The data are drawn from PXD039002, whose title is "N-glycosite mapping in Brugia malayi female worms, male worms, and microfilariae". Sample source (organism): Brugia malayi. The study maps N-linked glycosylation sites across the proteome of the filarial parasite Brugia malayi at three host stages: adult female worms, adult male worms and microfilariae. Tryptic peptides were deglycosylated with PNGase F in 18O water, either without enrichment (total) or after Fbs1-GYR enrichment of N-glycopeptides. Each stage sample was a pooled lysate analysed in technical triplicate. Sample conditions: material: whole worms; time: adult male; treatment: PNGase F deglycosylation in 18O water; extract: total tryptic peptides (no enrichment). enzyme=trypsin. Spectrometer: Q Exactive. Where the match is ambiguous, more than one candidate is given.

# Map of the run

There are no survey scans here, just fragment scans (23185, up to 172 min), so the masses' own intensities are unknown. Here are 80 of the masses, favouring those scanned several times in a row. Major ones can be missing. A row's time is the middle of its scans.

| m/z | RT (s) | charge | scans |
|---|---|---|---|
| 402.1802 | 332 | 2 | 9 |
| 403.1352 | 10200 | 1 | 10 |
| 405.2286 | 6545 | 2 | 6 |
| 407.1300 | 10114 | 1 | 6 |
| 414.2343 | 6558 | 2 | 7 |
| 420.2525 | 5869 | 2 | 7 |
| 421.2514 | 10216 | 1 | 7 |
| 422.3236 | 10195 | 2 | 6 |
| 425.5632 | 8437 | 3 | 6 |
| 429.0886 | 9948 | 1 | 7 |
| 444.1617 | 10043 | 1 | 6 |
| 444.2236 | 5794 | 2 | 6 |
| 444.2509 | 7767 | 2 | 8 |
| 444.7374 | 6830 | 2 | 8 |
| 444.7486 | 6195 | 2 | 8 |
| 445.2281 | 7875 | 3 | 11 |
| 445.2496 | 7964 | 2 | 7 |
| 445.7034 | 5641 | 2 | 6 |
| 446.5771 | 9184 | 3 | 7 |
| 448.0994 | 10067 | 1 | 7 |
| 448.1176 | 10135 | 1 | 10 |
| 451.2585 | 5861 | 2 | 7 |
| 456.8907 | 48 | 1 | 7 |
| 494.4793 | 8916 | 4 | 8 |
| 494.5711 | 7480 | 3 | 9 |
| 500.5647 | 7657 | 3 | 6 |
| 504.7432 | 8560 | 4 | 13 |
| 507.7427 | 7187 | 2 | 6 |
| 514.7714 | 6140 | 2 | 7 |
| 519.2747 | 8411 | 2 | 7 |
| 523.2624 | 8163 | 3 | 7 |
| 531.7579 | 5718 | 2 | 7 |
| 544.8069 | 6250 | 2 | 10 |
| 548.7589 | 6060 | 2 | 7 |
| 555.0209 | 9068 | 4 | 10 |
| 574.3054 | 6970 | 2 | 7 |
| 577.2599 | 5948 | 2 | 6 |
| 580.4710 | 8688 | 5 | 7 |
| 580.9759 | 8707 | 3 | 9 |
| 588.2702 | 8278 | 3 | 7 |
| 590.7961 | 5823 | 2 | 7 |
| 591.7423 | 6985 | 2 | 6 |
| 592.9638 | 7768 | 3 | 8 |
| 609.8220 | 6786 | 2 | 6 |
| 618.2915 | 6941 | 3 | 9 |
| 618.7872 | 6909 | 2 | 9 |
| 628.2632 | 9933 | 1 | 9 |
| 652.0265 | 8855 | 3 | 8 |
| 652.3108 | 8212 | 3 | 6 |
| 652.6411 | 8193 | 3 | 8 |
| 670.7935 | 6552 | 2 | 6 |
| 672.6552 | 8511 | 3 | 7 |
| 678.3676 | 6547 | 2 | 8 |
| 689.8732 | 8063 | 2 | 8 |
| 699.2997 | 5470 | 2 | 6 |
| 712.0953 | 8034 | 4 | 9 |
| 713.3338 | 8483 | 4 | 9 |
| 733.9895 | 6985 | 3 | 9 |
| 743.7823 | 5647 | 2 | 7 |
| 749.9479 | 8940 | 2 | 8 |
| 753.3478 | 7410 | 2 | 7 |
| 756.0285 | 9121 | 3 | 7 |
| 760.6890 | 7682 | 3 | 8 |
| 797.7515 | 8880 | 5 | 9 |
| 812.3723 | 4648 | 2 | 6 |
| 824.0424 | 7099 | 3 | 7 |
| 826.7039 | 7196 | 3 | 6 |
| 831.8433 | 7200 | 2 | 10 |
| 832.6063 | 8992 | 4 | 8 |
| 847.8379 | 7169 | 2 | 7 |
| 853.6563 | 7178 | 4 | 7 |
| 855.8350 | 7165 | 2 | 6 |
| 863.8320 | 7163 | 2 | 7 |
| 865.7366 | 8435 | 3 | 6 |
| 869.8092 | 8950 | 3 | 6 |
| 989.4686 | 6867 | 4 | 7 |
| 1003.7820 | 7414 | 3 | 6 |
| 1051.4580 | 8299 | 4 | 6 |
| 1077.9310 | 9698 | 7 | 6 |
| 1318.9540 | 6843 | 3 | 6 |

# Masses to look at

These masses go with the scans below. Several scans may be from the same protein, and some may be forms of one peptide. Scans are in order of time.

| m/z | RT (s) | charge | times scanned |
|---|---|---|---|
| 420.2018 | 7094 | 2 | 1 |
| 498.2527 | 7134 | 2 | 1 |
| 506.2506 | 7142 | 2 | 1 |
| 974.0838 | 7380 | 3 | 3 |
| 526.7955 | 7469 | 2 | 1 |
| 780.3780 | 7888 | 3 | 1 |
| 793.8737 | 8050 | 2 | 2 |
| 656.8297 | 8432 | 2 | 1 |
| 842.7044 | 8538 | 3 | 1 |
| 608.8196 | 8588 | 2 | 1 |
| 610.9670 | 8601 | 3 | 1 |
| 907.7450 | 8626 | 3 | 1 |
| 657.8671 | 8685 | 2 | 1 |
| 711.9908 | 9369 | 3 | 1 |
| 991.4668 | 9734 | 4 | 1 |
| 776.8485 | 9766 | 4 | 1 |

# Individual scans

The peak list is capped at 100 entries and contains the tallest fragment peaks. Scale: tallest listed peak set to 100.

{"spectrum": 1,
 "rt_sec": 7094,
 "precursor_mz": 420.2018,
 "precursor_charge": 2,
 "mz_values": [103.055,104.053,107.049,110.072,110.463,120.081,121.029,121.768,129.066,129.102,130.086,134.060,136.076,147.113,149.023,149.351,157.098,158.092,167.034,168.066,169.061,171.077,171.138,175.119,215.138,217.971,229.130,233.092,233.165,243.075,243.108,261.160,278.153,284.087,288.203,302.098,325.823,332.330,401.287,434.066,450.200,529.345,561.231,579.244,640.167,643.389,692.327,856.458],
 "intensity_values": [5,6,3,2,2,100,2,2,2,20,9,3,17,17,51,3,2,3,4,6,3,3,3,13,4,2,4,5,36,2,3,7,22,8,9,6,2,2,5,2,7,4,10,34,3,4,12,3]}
Proposed peptide: FLEGDMK, near certain, 98%
From: BMA-ERP-1, isoform f (Bma-erp-1, A0A0J9XVG2)
Fragment assignments: Imm-M = 104.053; Imm-F = 120.081; y1-H2O = 129.102; y1-NH3 = 130.086; y1 = 147.113; a2 = 233.165; b2 = 261.160; y2 = 278.153; internal EGD-H2O = 284.087; internal EGD = 302.098; y4 = 450.200; y5-H2O = 561.231; y5 = 579.244; y6 = 692.327

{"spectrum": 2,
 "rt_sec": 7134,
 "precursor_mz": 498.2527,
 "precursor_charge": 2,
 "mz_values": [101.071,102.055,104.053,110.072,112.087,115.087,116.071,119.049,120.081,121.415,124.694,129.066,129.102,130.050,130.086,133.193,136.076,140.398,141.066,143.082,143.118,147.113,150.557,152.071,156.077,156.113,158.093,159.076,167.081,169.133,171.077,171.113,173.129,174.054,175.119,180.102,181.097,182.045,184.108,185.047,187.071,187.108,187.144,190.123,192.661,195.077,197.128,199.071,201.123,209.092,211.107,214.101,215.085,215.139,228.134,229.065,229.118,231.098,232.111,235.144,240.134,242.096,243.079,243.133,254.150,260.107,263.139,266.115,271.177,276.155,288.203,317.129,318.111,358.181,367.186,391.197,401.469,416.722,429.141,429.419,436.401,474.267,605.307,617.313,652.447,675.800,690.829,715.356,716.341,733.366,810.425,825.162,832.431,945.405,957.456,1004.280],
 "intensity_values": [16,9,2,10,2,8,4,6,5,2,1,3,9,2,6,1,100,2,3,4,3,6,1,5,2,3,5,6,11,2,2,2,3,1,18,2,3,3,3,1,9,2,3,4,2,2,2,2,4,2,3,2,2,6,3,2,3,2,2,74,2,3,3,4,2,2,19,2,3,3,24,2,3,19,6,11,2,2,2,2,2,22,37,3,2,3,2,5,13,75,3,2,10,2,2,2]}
Proposed peptide: YVQMGEIR, near certain, 99%
From: Branched-chain-amino-acid aminotransferase (Bma-bcat-1, A0A0H5S0C9)
Fragment assignments: Imm-Q = 101.071; Imm-E = 102.055; Imm-M = 104.053; Imm-R-NH3 = 112.087; Imm-Y = 136.076; y1-NH3 = 158.093; internal GE-CO = 159.076; y1 = 175.119; internal GE = 187.071; internal EI-CO = 215.139; internal VQ = 228.134; internal QM-CO = 232.111; a2 = 235.144; internal EI = 243.133; internal QM = 260.107; b2 = 263.139; y2-NH3 = 271.177; y2 = 288.203; internal QMG = 317.129; internal MGE = 318.111; y6-H2O²⁺ = 358.181; y6²⁺ = 367.186; b3 = 391.197; y7²⁺ = 416.722; y4 = 474.267; y5 = 605.307; y6-H2O = 715.356; y6-NH3 = 716.341; y6 = 733.366; y7 = 832.431

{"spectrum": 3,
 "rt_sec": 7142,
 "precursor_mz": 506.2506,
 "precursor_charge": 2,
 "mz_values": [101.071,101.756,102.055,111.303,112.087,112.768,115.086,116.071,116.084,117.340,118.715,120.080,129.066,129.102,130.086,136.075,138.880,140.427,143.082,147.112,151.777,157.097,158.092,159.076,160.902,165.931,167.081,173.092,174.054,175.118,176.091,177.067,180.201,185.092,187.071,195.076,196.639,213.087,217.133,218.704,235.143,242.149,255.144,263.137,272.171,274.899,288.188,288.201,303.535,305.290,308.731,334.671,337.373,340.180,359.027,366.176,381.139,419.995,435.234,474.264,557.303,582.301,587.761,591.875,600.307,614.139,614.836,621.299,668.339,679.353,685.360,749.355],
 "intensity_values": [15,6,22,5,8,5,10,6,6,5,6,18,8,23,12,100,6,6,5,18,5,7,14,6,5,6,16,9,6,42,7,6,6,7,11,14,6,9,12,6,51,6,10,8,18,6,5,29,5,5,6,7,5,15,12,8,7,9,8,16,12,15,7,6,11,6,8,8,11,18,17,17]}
Against scan 2, the neutral mass is about 16.00 Da heavier. Recurring here: scan 2's b2, y1, y2 and y4. Shifted by that mass: that scan's y5 to 621.299, y6 to 749.355.
Proposed peptide: YVQM[Oxidation]GEIR, very likely, 85%; ETTPFYPR selected as M+1, long shot, 5%
Different peptides fit this precursor.
From: Branched-chain-amino-acid aminotransferase (Bma-bcat-1, A0A0H5S0C9)
Fragment assignments (top candidate): Imm-Q = 101.071; Imm-E = 102.055; Imm-R-NH3 = 112.087; Imm-Y = 136.075; y1-NH3 = 158.092; y1 = 175.118; a2 = 235.143; b2 = 263.137; y2 = 288.201; y6-H2O²⁺ = 366.176; y4 = 474.264; y5-CH4SO = 557.303; y5 = 621.299; y6-CH4SO = 685.360; y6 = 749.355

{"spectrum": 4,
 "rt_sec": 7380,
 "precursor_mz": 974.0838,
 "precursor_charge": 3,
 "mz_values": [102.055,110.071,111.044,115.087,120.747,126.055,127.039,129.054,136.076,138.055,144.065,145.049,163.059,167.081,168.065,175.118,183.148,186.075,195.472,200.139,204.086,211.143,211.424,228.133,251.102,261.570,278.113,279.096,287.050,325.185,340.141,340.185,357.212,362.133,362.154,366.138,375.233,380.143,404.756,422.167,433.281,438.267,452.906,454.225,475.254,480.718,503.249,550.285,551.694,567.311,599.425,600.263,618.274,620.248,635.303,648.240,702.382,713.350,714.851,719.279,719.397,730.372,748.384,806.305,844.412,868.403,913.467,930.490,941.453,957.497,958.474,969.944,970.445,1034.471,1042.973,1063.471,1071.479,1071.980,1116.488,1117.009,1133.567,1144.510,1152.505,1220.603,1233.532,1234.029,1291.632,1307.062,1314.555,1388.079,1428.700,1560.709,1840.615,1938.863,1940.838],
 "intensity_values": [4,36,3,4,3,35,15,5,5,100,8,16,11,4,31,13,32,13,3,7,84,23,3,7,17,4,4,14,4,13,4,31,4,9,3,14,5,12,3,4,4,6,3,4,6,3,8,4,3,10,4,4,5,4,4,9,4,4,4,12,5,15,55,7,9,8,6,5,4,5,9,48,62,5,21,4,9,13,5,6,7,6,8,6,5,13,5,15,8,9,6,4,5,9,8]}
Proposed peptide: unassigned

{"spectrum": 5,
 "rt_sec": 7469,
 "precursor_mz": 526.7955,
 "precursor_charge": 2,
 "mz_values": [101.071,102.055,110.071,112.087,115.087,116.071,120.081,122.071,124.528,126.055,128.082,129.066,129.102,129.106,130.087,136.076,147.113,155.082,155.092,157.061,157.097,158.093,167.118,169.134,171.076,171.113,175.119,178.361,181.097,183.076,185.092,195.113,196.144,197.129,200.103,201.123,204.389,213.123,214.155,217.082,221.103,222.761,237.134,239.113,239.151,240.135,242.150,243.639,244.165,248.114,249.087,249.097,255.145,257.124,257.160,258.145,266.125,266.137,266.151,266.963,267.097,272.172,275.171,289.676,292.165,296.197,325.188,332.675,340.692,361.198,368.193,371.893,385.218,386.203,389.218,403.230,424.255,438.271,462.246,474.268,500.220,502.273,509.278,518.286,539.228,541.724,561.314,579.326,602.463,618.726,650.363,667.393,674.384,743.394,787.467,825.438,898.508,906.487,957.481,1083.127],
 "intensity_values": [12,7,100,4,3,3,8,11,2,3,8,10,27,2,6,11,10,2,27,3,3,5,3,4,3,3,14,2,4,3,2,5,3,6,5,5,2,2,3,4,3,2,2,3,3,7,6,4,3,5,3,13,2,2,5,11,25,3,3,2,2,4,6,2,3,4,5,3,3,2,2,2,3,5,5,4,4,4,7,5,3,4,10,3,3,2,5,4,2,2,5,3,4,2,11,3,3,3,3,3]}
Proposed peptide: HQLTVAQQK, near certain, 99%
From: Bm2332 (Bm2332, A0A0H5S4W3)
Fragment assignments: Imm-Q = 101.071; Imm-H = 110.071; y1-H2O = 129.102; y1-NH3 = 130.087; y1 = 147.113; b2-H2O = 248.114; b2-NH3 = 249.097; y2-H2O = 257.160; y2-NH3 = 258.145; b2 = 266.125; y2 = 275.171; b3-H2O = 361.198; y3-H2O = 385.218; y3-NH3 = 386.203; y3 = 403.230; b4-H2O = 462.246; y4 = 474.268; prec-NH3²⁺ = 518.286; b5-H2O = 561.314; b5 = 579.326; b6 = 650.363; y6 = 674.384; y7 = 787.467; y8-NH3 = 898.508; b8 = 906.487

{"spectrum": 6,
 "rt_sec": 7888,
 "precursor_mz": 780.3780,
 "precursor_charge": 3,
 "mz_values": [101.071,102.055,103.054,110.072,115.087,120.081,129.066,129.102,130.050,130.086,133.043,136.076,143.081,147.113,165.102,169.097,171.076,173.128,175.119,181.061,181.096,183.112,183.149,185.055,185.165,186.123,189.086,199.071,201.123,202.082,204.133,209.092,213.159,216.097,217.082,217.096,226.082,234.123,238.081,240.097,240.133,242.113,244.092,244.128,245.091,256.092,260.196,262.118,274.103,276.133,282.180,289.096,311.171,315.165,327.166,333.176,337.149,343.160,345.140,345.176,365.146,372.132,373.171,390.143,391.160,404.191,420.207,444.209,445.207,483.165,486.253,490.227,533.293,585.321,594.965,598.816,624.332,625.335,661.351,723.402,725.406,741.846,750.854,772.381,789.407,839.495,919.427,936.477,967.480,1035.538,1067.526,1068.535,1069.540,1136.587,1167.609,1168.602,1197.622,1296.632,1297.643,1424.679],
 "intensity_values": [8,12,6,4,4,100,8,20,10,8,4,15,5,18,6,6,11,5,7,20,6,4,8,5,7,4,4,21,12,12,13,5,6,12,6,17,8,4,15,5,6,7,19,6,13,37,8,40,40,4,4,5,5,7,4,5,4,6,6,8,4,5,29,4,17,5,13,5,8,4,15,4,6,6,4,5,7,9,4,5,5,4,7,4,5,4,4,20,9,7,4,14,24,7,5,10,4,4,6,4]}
Proposed peptide: [Acetyl]-SSGVLVNSEC[Carbamidomethyl]QTVFQQLSEGK, near certain, 99%
From: Actin-depolymerizing factor 1, putative (Bm636, A0A0K0JMU6)
Fragment assignments: Imm-Q = 101.071; a1 = 102.055; Imm-F = 120.081; y1-H2O = 129.102; b1 = 130.050; y1-NH3 = 130.086; Imm-C(cam) = 133.043; y1 = 147.113; internal TV-CO = 173.128; internal TV-H2O = 183.112; internal VL-CO = 185.165; y2-H2O = 186.123; a2 = 189.086; b2-H2O = 199.071; internal TV = 201.123; internal NS = 202.082; y2 = 204.133; internal VL = 213.159; b2 = 217.082; internal SGV = 244.128; b3-H2O = 256.092; b3 = 274.103; internal FQ = 276.133; internal C[Carbamidomethyl]Q = 289.096; y3-H2O = 315.165; y3 = 333.176; a4 = 345.176; internal C[Carbamidomethyl]QT-H2O = 372.132; b4 = 373.171; internal C[Carbamidomethyl]QT = 390.143; internal FQQ = 404.191; y4 = 420.207; b5 = 486.253; y5 = 533.293; b6 = 585.321; y6 = 661.351; y7-NH3 = 772.381; y7 = 789.407; y8 = 936.477; y9 = 1035.538; y10 = 1136.587; y12 = 1424.679
Likely interfering peptide: FNEVTNEVSNYIK (2+, m/z 778.88): y2 = 260.196; b2 = 262.118; b3 = 391.160; b4 = 490.227; y5 = 624.332; y6 = 723.402; y9 = 1067.526

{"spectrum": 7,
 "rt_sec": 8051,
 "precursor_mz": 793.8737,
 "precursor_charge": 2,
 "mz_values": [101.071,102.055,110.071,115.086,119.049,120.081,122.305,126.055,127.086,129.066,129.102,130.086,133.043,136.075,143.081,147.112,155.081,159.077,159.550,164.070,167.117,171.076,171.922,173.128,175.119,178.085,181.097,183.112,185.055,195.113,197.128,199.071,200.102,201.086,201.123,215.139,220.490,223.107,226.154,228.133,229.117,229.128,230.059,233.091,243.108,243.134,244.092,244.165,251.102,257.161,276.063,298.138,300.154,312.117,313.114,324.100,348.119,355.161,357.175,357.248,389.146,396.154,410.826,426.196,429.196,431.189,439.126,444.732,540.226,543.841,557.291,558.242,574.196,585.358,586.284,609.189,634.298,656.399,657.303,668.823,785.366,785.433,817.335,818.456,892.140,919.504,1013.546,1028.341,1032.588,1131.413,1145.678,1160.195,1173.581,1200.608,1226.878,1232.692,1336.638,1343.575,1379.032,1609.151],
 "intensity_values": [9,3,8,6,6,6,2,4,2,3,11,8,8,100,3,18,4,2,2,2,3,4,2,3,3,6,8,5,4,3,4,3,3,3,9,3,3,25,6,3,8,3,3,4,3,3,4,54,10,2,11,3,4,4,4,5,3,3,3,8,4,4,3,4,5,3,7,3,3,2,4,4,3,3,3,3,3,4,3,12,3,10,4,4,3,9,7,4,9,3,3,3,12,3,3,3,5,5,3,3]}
Proposed peptide: YSYC[Carbamidomethyl]DIEAEVIPK, near certain, 99%
From: Bm9348 (Bm9348, A0A0K0JYY9)
Fragment assignments: Imm-E = 102.055; y1-H2O = 129.102; y1-NH3 = 130.086; Imm-C(cam) = 133.043; Imm-Y = 136.075; y1 = 147.112; internal EA = 201.086; internal DI-CO = 201.123; internal IE-CO = 215.139; a2 = 223.107; y2-H2O = 226.154; internal DI = 229.117; b2-H2O = 233.091; internal IE = 243.134; y2 = 244.165; b2 = 251.102; internal C[Carbamidomethyl]D = 276.063; internal AEV = 300.154; internal YC[Carbamidomethyl] = 324.100; y3 = 357.248; internal C[Carbamidomethyl]DI = 389.146; b3-H2O = 396.154; internal DIEA = 429.196; internal YC[Carbamidomethyl]D = 439.126; b4 = 574.196; y5 = 585.358; y6 = 656.399; y11²⁺ = 668.823; y7 = 785.433; y9 = 1013.546; y10 = 1173.581; y11 = 1336.638; b11 = 1343.575

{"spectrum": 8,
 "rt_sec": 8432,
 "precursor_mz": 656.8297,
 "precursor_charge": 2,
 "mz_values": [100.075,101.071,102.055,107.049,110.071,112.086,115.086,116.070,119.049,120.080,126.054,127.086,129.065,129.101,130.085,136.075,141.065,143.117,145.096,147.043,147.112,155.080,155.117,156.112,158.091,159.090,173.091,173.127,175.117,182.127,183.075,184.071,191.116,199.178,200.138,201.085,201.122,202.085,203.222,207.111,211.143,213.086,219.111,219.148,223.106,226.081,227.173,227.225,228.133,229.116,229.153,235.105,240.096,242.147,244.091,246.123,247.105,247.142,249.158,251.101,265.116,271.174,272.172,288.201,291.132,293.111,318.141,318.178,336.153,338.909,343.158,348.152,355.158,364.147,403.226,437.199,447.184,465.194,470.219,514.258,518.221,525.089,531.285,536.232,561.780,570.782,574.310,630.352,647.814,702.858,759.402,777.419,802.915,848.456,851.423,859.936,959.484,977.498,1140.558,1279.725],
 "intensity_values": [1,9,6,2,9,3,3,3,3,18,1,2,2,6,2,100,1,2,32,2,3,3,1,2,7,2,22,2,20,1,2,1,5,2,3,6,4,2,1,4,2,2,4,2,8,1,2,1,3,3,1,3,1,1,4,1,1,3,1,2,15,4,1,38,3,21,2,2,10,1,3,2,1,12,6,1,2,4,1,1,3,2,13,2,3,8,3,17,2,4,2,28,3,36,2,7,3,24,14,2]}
Proposed peptide: TAYEAFVQDLR, near certain, 99%
From: Actin-depolymerizing factor 1, putative (Bm636, A0A0K0JMU6)
Fragment assignments: Imm-Q = 101.071; Imm-E = 102.055; Imm-R-NH3 = 112.086; Imm-F = 120.080; Imm-Y = 136.075; a2 = 145.096; b2-H2O = 155.080; y1-NH3 = 158.091; b2 = 173.091; y1 = 175.117; internal EA-H2O = 183.075; internal AF-CO = 191.116; internal VQ-CO = 200.138; internal EA = 201.085; internal DL-CO = 201.122; internal AY-CO = 207.111; internal AF = 219.111; internal FV-CO = 219.148; internal VQ = 228.133; internal DL = 229.116; internal AY = 235.105; internal QD = 244.091; internal FV = 247.142; internal YE-CO = 265.116; y2-NH3 = 271.174; y2 = 288.201; internal YE = 293.111; b3-H2O = 318.141; internal AFV = 318.178; b3 = 336.153; internal VQD = 343.158; internal EAF = 348.152; internal AYE = 364.147; y3 = 403.226; a4 = 437.199; b4-H2O = 447.184; b4 = 465.194; y4-NH3 = 514.258; b5-H2O = 518.221; y4 = 531.285; b5 = 536.232; y9-H2O²⁺ = 561.780; y9²⁺ = 570.782; y5 = 630.352; prec-H2O²⁺ = 647.814; y6-H2O = 759.402; y6 = 777.419; y7 = 848.456; y8-H2O = 959.484; y8 = 977.498; y9 = 1140.558

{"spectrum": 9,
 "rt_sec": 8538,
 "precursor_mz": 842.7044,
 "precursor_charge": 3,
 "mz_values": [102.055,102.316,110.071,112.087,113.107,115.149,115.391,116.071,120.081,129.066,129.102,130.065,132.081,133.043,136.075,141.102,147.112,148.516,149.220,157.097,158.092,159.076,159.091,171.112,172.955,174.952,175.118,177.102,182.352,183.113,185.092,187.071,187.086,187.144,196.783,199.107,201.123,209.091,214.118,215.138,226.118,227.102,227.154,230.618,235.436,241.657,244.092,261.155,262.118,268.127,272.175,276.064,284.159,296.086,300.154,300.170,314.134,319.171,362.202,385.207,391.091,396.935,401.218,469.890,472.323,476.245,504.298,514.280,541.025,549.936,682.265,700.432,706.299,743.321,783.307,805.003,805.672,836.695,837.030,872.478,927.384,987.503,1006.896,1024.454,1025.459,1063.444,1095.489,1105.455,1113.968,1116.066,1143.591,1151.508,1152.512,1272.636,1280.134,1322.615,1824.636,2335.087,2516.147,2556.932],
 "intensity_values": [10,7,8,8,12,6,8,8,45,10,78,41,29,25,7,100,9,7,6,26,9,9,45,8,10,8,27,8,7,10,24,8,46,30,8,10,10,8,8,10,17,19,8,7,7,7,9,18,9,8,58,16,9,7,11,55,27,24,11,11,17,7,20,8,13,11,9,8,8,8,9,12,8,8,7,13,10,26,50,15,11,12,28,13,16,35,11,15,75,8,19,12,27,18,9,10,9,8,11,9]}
Proposed peptide: LWTLC[Carbamidomethyl]DDEDSTKNELDDNTNK, very likely, 90%
From: Bm10618 (Bm10618, A0A1I9G415)
Fragment assignments: Imm-E = 102.055; y1-H2O = 129.102; Imm-C(cam) = 133.043; y1 = 147.112; Imm-W = 159.091; y2 = 261.155; a2 = 272.175; b2 = 300.170; y3 = 362.202; internal C[Carbamidomethyl]DD = 391.091; b3 = 401.218; y4 = 476.245; y6 = 706.299; y20³⁺ = 805.003; prec-H2O³⁺ = 836.695; prec-NH3³⁺ = 837.030; y17²⁺ = 1006.896; y18²⁺ = 1063.444; y19-NH3²⁺ = 1105.455; y19²⁺ = 1113.968

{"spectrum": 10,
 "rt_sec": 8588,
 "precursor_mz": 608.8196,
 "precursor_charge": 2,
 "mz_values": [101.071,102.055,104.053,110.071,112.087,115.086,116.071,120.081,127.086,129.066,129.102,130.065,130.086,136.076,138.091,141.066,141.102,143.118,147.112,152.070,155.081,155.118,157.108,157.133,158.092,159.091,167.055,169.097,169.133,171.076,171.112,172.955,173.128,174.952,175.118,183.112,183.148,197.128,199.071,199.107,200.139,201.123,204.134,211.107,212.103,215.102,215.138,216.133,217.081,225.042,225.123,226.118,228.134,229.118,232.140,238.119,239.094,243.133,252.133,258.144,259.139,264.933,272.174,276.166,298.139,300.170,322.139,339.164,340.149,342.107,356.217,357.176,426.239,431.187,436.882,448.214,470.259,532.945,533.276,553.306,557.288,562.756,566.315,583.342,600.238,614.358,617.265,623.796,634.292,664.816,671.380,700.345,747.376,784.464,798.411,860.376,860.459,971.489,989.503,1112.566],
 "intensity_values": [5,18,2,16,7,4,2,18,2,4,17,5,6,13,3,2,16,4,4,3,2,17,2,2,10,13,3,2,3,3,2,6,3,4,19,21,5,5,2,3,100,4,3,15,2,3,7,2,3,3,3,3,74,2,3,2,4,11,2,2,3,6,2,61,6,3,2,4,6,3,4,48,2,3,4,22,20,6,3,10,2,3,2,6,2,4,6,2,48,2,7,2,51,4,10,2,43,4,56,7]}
Proposed peptide: NLEIIWGDTR, near certain, 99%
From: receptor protein-tyrosine kinase (bma-let-23, A0A0I9N7Q7)
Fragment assignments: Imm-E = 102.055; Imm-R-NH3 = 112.087; y1-H2O = 157.108; y1-NH3 = 158.092; Imm-W = 159.091; y1 = 175.118; internal DT-H2O = 199.071; a2 = 200.139; b2-NH3 = 211.107; internal LE-CO = 215.138; internal DT = 217.081; internal LE-H2O = 225.123; b2 = 228.134; internal LE = 243.133; y2-NH3 = 259.139; internal IW-CO = 272.174; y2 = 276.166; internal IW = 300.170; b3-H2O = 339.164; b3-NH3 = 340.149; internal LEI = 356.217; b3 = 357.176; y4-NH3 = 431.187; y4 = 448.214; b4 = 470.259; b5-NH3 = 566.315; b5 = 583.342; y5-NH3 = 617.265; y5 = 634.292; y6 = 747.376; y7 = 860.459; y8-H2O = 971.489; y8 = 989.503

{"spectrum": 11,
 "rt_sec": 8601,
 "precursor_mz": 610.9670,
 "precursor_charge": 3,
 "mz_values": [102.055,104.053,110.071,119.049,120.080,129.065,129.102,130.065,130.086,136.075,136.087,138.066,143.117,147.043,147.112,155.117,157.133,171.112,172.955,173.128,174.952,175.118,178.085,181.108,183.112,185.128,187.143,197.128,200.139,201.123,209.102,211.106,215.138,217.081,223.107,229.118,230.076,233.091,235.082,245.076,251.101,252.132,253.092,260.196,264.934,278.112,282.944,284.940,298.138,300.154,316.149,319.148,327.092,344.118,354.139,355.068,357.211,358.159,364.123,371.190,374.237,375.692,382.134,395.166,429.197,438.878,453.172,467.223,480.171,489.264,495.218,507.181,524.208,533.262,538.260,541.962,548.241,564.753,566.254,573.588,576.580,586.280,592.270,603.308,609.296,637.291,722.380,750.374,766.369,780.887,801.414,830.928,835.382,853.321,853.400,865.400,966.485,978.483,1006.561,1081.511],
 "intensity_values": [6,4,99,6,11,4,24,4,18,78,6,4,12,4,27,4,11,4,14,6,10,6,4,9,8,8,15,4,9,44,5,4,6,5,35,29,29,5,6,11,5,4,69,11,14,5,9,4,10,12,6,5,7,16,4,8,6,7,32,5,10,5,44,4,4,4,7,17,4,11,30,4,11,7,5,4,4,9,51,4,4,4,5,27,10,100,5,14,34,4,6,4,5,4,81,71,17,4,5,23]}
Proposed peptide: HDEIAAIDISYNDNLK, near certain, 99%
From: receptor protein-tyrosine kinase (bma-let-23, A0A0I9N7Q7)
Fragment assignments: Imm-E = 102.055; Imm-H = 110.071; y1-H2O = 129.102; y1-NH3 = 130.086; Imm-Y = 136.075; y1 = 147.112; internal IA-CO = 157.133; internal IS-CO = 173.128; internal IS-H2O = 183.112; internal IA = 185.128; internal IS = 201.123; internal DE-CO = 217.081; internal SY-CO = 223.107; internal ID = 229.118; internal ND = 230.076; internal SY-H2O = 233.091; b2-H2O = 235.082; internal DE = 245.076; internal SY = 251.101; b2 = 253.092; y2 = 260.196; internal YN = 278.112; internal DIS-H2O = 298.138; internal AID = 300.154; internal DIS = 316.149; b6²⁺ = 319.148; internal NDN = 344.118; a3 = 354.139; y3-NH3 = 357.211; internal DEI = 358.159; b3-H2O = 364.123; internal AAID = 371.190; y3 = 374.237; b7²⁺ = 375.692; b3 = 382.134; internal DEIA = 429.197; a4 = 467.223; internal SYND = 480.171; y4 = 489.264; b4 = 495.218; internal YNDN = 507.181; b10²⁺ = 533.262; a5 = 538.260; b5-H2O = 548.241; b5 = 566.254; y5-NH3 = 586.280; y5 = 603.308; a6 = 609.296; b6 = 637.291; a7 = 722.380; b7 = 750.374; y6 = 766.369; y7 = 853.400; b8 = 865.400; y8 = 966.485; b9 = 978.483; y9 = 1081.511

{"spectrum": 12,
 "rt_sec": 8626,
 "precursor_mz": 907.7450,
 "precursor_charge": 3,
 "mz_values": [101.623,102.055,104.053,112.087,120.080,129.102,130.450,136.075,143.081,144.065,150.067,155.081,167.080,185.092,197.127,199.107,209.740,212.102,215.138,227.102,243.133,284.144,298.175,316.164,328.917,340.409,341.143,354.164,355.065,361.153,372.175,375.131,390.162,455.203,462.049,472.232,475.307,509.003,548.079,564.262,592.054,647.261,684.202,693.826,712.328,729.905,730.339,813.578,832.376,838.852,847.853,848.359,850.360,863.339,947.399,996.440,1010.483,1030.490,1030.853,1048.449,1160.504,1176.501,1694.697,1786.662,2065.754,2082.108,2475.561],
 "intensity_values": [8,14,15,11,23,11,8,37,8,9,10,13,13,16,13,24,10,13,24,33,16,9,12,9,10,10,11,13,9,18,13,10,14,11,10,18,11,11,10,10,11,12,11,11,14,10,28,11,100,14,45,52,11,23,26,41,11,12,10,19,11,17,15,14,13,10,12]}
Proposed peptide: ELEMNLPSIPEYEQTDPSMRPNM, very likely, 90%
From: receptor protein-tyrosine kinase (bma-let-23, A0A0I9N7Q7)
Fragment assignments: a1 = 102.055; Imm-M = 104.053; Imm-R-NH3 = 112.087; Imm-Y = 136.075; internal PS-H2O = 167.080; internal PS = 185.092; internal PE-CO = 199.107; internal PN = 212.102; a2 = 215.138; internal PE = 227.102; b2 = 243.133; internal LPS = 298.175; b3-H2O = 354.164; y3 = 361.153; b3 = 372.175; internal EMN = 375.131; internal PEY = 390.162; internal PSMR = 472.232; internal PEYEQ = 647.261; b6-H2O = 712.328; b6 = 730.339; y7 = 832.376; y14-H2O²⁺ = 838.852; y14²⁺ = 847.853; y14²⁺ 13C = 848.359; y8 = 947.399; y17²⁺ = 996.440; b9-NH3 = 1010.483; y9 = 1048.449; y10 = 1176.501; y14 = 1694.697

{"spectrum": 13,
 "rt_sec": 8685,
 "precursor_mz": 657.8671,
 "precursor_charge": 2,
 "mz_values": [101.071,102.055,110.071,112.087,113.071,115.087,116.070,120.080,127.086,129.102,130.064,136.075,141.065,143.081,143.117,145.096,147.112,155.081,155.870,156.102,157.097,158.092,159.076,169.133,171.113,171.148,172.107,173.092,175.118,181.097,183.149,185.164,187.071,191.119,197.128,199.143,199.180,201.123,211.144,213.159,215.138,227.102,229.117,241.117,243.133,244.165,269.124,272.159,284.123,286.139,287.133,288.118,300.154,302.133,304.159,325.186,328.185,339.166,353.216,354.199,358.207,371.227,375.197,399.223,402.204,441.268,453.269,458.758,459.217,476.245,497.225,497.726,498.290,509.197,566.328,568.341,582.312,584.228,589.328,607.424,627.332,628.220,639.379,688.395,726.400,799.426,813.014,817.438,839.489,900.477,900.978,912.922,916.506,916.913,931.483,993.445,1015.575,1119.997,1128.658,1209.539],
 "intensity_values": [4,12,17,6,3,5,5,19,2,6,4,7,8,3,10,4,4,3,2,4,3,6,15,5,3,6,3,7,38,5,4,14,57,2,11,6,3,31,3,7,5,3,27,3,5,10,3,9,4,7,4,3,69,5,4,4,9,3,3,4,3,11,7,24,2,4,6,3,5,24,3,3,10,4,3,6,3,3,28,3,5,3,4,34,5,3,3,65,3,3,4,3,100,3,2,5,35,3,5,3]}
Proposed peptide: GELVVEVITAER, near certain, 99%
From: Oligomycin sensitivity conferral protein (bma-atp-3, A0A0J9XNU5)
Fragment assignments: Imm-E = 102.055; Imm-R-NH3 = 112.087; internal TA-CO = 145.096; internal TA-H2O = 155.081; y1-NH3 = 158.092; a2 = 159.076; internal VV-CO = 171.148; internal TA = 173.092; y1 = 175.118; internal LV-CO = 185.164; b2 = 187.071; internal IT-H2O = 197.128; internal VV = 199.143; internal VE-CO = 201.123; internal LV = 213.159; internal IT = 215.138; internal VE = 229.117; internal EL = 243.133; a3 = 272.159; internal TAE-H2O = 284.123; y2-NH3 = 287.133; b3 = 300.154; internal TAE = 302.133; y2 = 304.159; internal VVE = 328.185; a4 = 371.227; y3 = 375.197; b4 = 399.223; internal ELVV = 441.268; y8²⁺ = 458.758; y4-NH3 = 459.217; y4 = 476.245; b5 = 498.290; y5 = 589.328; b6 = 627.332; y6 = 688.395; b7 = 726.400; y7-H2O = 799.426; y7 = 817.438; b8 = 839.489; y8 = 916.506; y9 = 1015.575; y10 = 1128.658

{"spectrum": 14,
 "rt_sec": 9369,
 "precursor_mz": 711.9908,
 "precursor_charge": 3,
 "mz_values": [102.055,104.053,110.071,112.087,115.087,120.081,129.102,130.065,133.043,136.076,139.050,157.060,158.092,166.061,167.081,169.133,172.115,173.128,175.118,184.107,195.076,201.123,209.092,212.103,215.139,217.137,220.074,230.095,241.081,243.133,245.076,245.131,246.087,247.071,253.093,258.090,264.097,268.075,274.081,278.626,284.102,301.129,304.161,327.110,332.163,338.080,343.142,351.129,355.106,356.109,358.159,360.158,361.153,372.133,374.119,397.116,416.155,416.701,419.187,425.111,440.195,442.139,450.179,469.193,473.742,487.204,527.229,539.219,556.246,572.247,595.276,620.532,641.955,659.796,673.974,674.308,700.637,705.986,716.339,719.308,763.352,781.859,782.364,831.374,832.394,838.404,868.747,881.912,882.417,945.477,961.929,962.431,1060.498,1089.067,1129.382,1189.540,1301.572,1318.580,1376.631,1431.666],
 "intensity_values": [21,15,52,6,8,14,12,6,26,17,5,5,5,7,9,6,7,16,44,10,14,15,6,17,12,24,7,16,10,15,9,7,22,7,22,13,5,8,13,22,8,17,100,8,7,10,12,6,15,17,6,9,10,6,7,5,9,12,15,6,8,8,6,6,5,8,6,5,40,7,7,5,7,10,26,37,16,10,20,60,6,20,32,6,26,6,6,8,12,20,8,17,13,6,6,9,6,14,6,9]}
Proposed peptide: NPC[Carbamidomethyl]SLMLEEDLLYHDER, near certain, 99%
From: Bm10618 (Bm10618, A0A1I9G415)
Fragment assignments: Imm-E = 102.055; Imm-M = 104.053; Imm-H = 110.071; Imm-R-NH3 = 112.087; Imm-C(cam) = 133.043; Imm-Y = 136.076; y1-NH3 = 158.092; internal SL-CO = 173.128; y1 = 175.118; a2 = 184.107; b2-NH3 = 195.076; internal SL = 201.123; b2 = 212.103; internal LE-CO = 215.139; internal LM-CO = 217.137; internal PC[Carbamidomethyl]-CO = 230.095; internal LE = 243.133; internal ED = 245.076; internal LM = 245.131; internal HD = 253.093; internal PC[Carbamidomethyl] = 258.090; y4²⁺ = 278.626; internal YH = 301.129; y2 = 304.161; internal SLM = 332.163; internal C[Carbamidomethyl]SL-H2O = 343.142; b3-NH3 = 355.106; internal EED-H2O = 356.109; internal EDL = 358.159; y5²⁺ = 360.158; internal C[Carbamidomethyl]SL = 361.153; b3 = 372.133; internal EED = 374.119; internal YHD = 416.155; y6²⁺ = 416.701; y3 = 419.187; b4-NH3 = 442.139; internal LEED = 487.204; y4-NH3 = 539.219; y4 = 556.246; b5 = 572.247; y9²⁺ = 595.276; y10²⁺ = 659.796; y16³⁺ = 673.974; y16³⁺ 13C = 674.308; prec-H2O³⁺ = 705.986; y11²⁺ = 716.339; y5 = 719.308; y12²⁺ = 781.859; y12²⁺ 13C = 782.364; y6 = 832.394; y13²⁺ = 838.404; y14²⁺ = 881.912; y14²⁺ 13C = 882.417; y7 = 945.477; y15²⁺ = 961.929; y15²⁺ 13C = 962.431; y8 = 1060.498; y9 = 1189.540; y10-NH3 = 1301.572; y10 = 1318.580; y11 = 1431.666

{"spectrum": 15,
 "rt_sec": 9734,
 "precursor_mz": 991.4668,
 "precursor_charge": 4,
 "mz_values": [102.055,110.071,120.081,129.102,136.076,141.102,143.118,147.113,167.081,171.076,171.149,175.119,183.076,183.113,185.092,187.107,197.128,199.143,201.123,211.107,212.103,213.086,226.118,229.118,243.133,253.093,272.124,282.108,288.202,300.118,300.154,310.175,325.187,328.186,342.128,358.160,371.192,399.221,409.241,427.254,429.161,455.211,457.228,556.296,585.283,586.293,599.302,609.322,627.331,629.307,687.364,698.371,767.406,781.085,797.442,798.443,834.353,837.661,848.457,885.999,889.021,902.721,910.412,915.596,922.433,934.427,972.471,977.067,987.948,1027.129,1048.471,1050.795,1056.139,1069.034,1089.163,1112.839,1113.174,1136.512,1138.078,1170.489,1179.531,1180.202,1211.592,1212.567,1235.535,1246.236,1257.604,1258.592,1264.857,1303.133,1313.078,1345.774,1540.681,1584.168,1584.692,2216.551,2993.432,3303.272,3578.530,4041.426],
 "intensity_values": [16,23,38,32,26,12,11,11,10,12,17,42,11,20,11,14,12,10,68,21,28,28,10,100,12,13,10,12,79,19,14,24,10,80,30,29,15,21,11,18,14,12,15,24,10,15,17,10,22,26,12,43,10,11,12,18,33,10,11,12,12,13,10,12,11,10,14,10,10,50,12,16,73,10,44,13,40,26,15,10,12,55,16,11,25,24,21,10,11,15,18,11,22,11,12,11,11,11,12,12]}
Relative to scan 8, the neutral mass is about 2650.19 Da heavier. Recurring here: that scan's y1, y2 and y7.
Proposed peptide: EVVVEAAVSPDELGVTDDDHDENSKTAYEAFVQDLR, very likely, 90%
From: Actin-depolymerizing factor 1, putative (Bm636, A0A0K0JMU6)
Fragment assignments: a1 = 102.055; Imm-H = 110.071; Imm-F = 120.081; Imm-Y = 136.076; internal SP-H2O = 167.081; internal VV-CO = 171.149; y1 = 175.119; internal SP = 185.092; internal VS = 187.107; internal VV = 199.143; a2 = 201.123; b2-H2O = 211.107; internal PD = 213.086; b2 = 229.118; internal EL = 243.133; internal DH = 253.093; internal EAA = 272.124; internal SPD-H2O = 282.108; y2 = 288.202; internal SPD = 300.118; internal VEA = 300.154; b3-H2O = 310.175; b3 = 328.186; internal PDE = 342.128; internal DEL = 358.160; internal VEAA = 371.192; internal VVEA = 399.221; b4-H2O = 409.241; b4 = 427.254; internal SPDE = 429.161; internal PDEL = 455.211; b5 = 556.296; b6-H2O = 609.322; b6 = 627.331; y16³⁺ = 629.307; b7 = 698.371; b8 = 797.442; y7 = 848.457; y27³⁺ = 1027.129; y28³⁺ = 1056.139; y29³⁺ = 1089.163; y30³⁺ = 1112.839; y30³⁺ 13C = 1113.174; y31³⁺ = 1136.512; y32³⁺ = 1179.531; y10 = 1211.592; y33³⁺ = 1212.567; y23²⁺ = 1313.078; b30-H2O²⁺ = 1584.692

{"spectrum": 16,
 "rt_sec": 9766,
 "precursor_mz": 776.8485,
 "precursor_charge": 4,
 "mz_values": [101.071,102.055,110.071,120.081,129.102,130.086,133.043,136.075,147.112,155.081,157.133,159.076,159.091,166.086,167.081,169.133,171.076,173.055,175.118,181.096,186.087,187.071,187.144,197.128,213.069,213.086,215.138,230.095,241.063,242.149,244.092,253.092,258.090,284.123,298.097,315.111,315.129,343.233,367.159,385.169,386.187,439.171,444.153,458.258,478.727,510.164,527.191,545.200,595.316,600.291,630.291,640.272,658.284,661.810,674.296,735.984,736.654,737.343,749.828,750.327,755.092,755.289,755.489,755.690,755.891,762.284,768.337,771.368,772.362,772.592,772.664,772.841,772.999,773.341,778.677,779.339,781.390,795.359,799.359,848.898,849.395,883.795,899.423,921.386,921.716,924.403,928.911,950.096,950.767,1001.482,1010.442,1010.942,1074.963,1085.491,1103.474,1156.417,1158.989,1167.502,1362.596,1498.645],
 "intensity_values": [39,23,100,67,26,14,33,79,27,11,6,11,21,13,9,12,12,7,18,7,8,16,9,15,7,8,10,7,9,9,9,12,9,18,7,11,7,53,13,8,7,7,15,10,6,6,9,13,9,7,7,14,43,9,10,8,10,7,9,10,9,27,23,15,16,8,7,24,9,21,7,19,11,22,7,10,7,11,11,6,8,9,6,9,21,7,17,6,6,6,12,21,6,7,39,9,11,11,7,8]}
Proposed peptide: C[Carbamidomethyl]PGETLIQGEYC[Carbamidomethyl]VVHC[Carbamidomethyl]AEGYWHDPVK, near certain, 99%
From: receptor protein-tyrosine kinase (bma-let-23, A0A0I9N7Q7)
Fragment assignments: Imm-Q = 101.071; Imm-E = 102.055; Imm-H = 110.071; y1-H2O = 129.102; y1-NH3 = 130.086; a1 = 133.043; Imm-Y = 136.075; y1 = 147.112; internal PG = 155.081; internal GE-CO = 159.076; Imm-W = 159.091; internal PV-CO = 169.133; internal QG = 186.087; internal GE = 187.071; internal TL-CO = 187.144; internal PV = 197.128; internal DP = 213.086; internal TL = 215.138; a2 = 230.095; internal IQ = 242.149; internal HD = 253.092; b2 = 258.090; internal PGE = 284.123; internal HC[Carbamidomethyl] = 298.097; b3 = 315.111; internal QGE = 315.129; y3 = 343.233; internal PGET = 385.169; internal WHD = 439.171; b4 = 444.153; y4 = 458.258; internal GEYC[Carbamidomethyl] = 510.164; b5-H2O = 527.191; b5 = 545.200; y5 = 595.316; a6 = 630.291; b6-H2O = 640.272; b6 = 658.284; y18³⁺ = 735.984; y12²⁺ = 749.828; y12²⁺ 13C = 750.327; b7 = 771.368; prec-NH3⁴⁺ = 772.592; prec-NH3⁴⁺ 13C = 772.841; y19³⁺ = 778.677; y6 = 781.390; y13²⁺ = 799.359; y14²⁺ = 848.898; y14²⁺ 13C = 849.395; b8 = 899.423; b23³⁺ = 921.386; b23³⁺ 13C = 921.716; y15²⁺ = 928.911; y8 = 1001.482; y16²⁺ = 1010.442; y16²⁺ 13C = 1010.942; y17²⁺ = 1074.963; b10 = 1085.491; y18²⁺ = 1103.474; y19-NH3²⁺ = 1158.989; y19²⁺ = 1167.502; y12 = 1498.645

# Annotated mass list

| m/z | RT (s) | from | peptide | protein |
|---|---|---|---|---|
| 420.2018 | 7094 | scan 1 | FLEGDMK | Bma-erp-1 |
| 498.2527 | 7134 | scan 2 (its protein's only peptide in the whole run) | YVQMGEIR | Bma-bcat-1 (rests on one peptide) |
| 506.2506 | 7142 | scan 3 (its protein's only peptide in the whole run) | YVQM[Oxidation]GEIR | Bma-bcat-1 (rests on one peptide) |
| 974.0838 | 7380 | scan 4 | unknown | - |
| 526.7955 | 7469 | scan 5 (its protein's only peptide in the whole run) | HQLTVAQQK | Bm2332 (A0A0H5S4W3) (rests on one peptide) |
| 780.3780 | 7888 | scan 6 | [Acetyl]-SSGVLVNSEC[Carbamidomethyl]QTVFQQLSEGK | Bm636 |
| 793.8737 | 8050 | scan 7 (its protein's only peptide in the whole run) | YSYC[Carbamidomethyl]DIEAEVIPK | Bm9348 (A0A0K0JYY9) (rests on one peptide) |
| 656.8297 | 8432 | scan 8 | TAYEAFVQDLR | Bm636 |
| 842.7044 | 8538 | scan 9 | LWTLC[Carbamidomethyl]DDEDSTKNELDDNTNK | Bm10618 (A0A1I9G415) |
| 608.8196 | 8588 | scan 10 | NLEIIWGDTR | bma-let-23 |
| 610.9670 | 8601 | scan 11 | HDEIAAIDISYNDNLK | bma-let-23 |
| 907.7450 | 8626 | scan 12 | ELEMNLPSIPEYEQTDPSMRPNM | bma-let-23 |
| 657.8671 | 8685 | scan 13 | GELVVEVITAER | bma-atp-3 |
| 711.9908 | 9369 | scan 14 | NPC[Carbamidomethyl]SLMLEEDLLYHDER | Bm10618 (A0A1I9G415) |
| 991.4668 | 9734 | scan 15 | EVVVEAAVSPDELGVTDDDHDENSKTAYEAFVQDLR | Bm636 |
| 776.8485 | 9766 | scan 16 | C[Carbamidomethyl]PGETLIQGEYC[Carbamidomethyl]VVHC[Carbamidomethyl]AEGYWHDPVK | bma-let-23 |

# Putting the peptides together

- Scans 6, 8 and 15: 3 peptides of Actin-depolymerizing factor 1, putative (Bm636, A0A0K0JMU6). These scans cover residues 2-22 and 37-72 of its 166 residues.
- Scans 9 and 14: 2 peptides of Bm10618 (Bm10618, A0A1I9G415). These scans cover residues 44-60 and 207-227 of its 1129 residues.
- Scans 10, 11, 12 and 16: 4 peptides of receptor protein-tyrosine kinase (bma-let-23, A0A0I9N7Q7). These scans cover residues 115-140, 306-331 and 802-824 of its 1277 residues.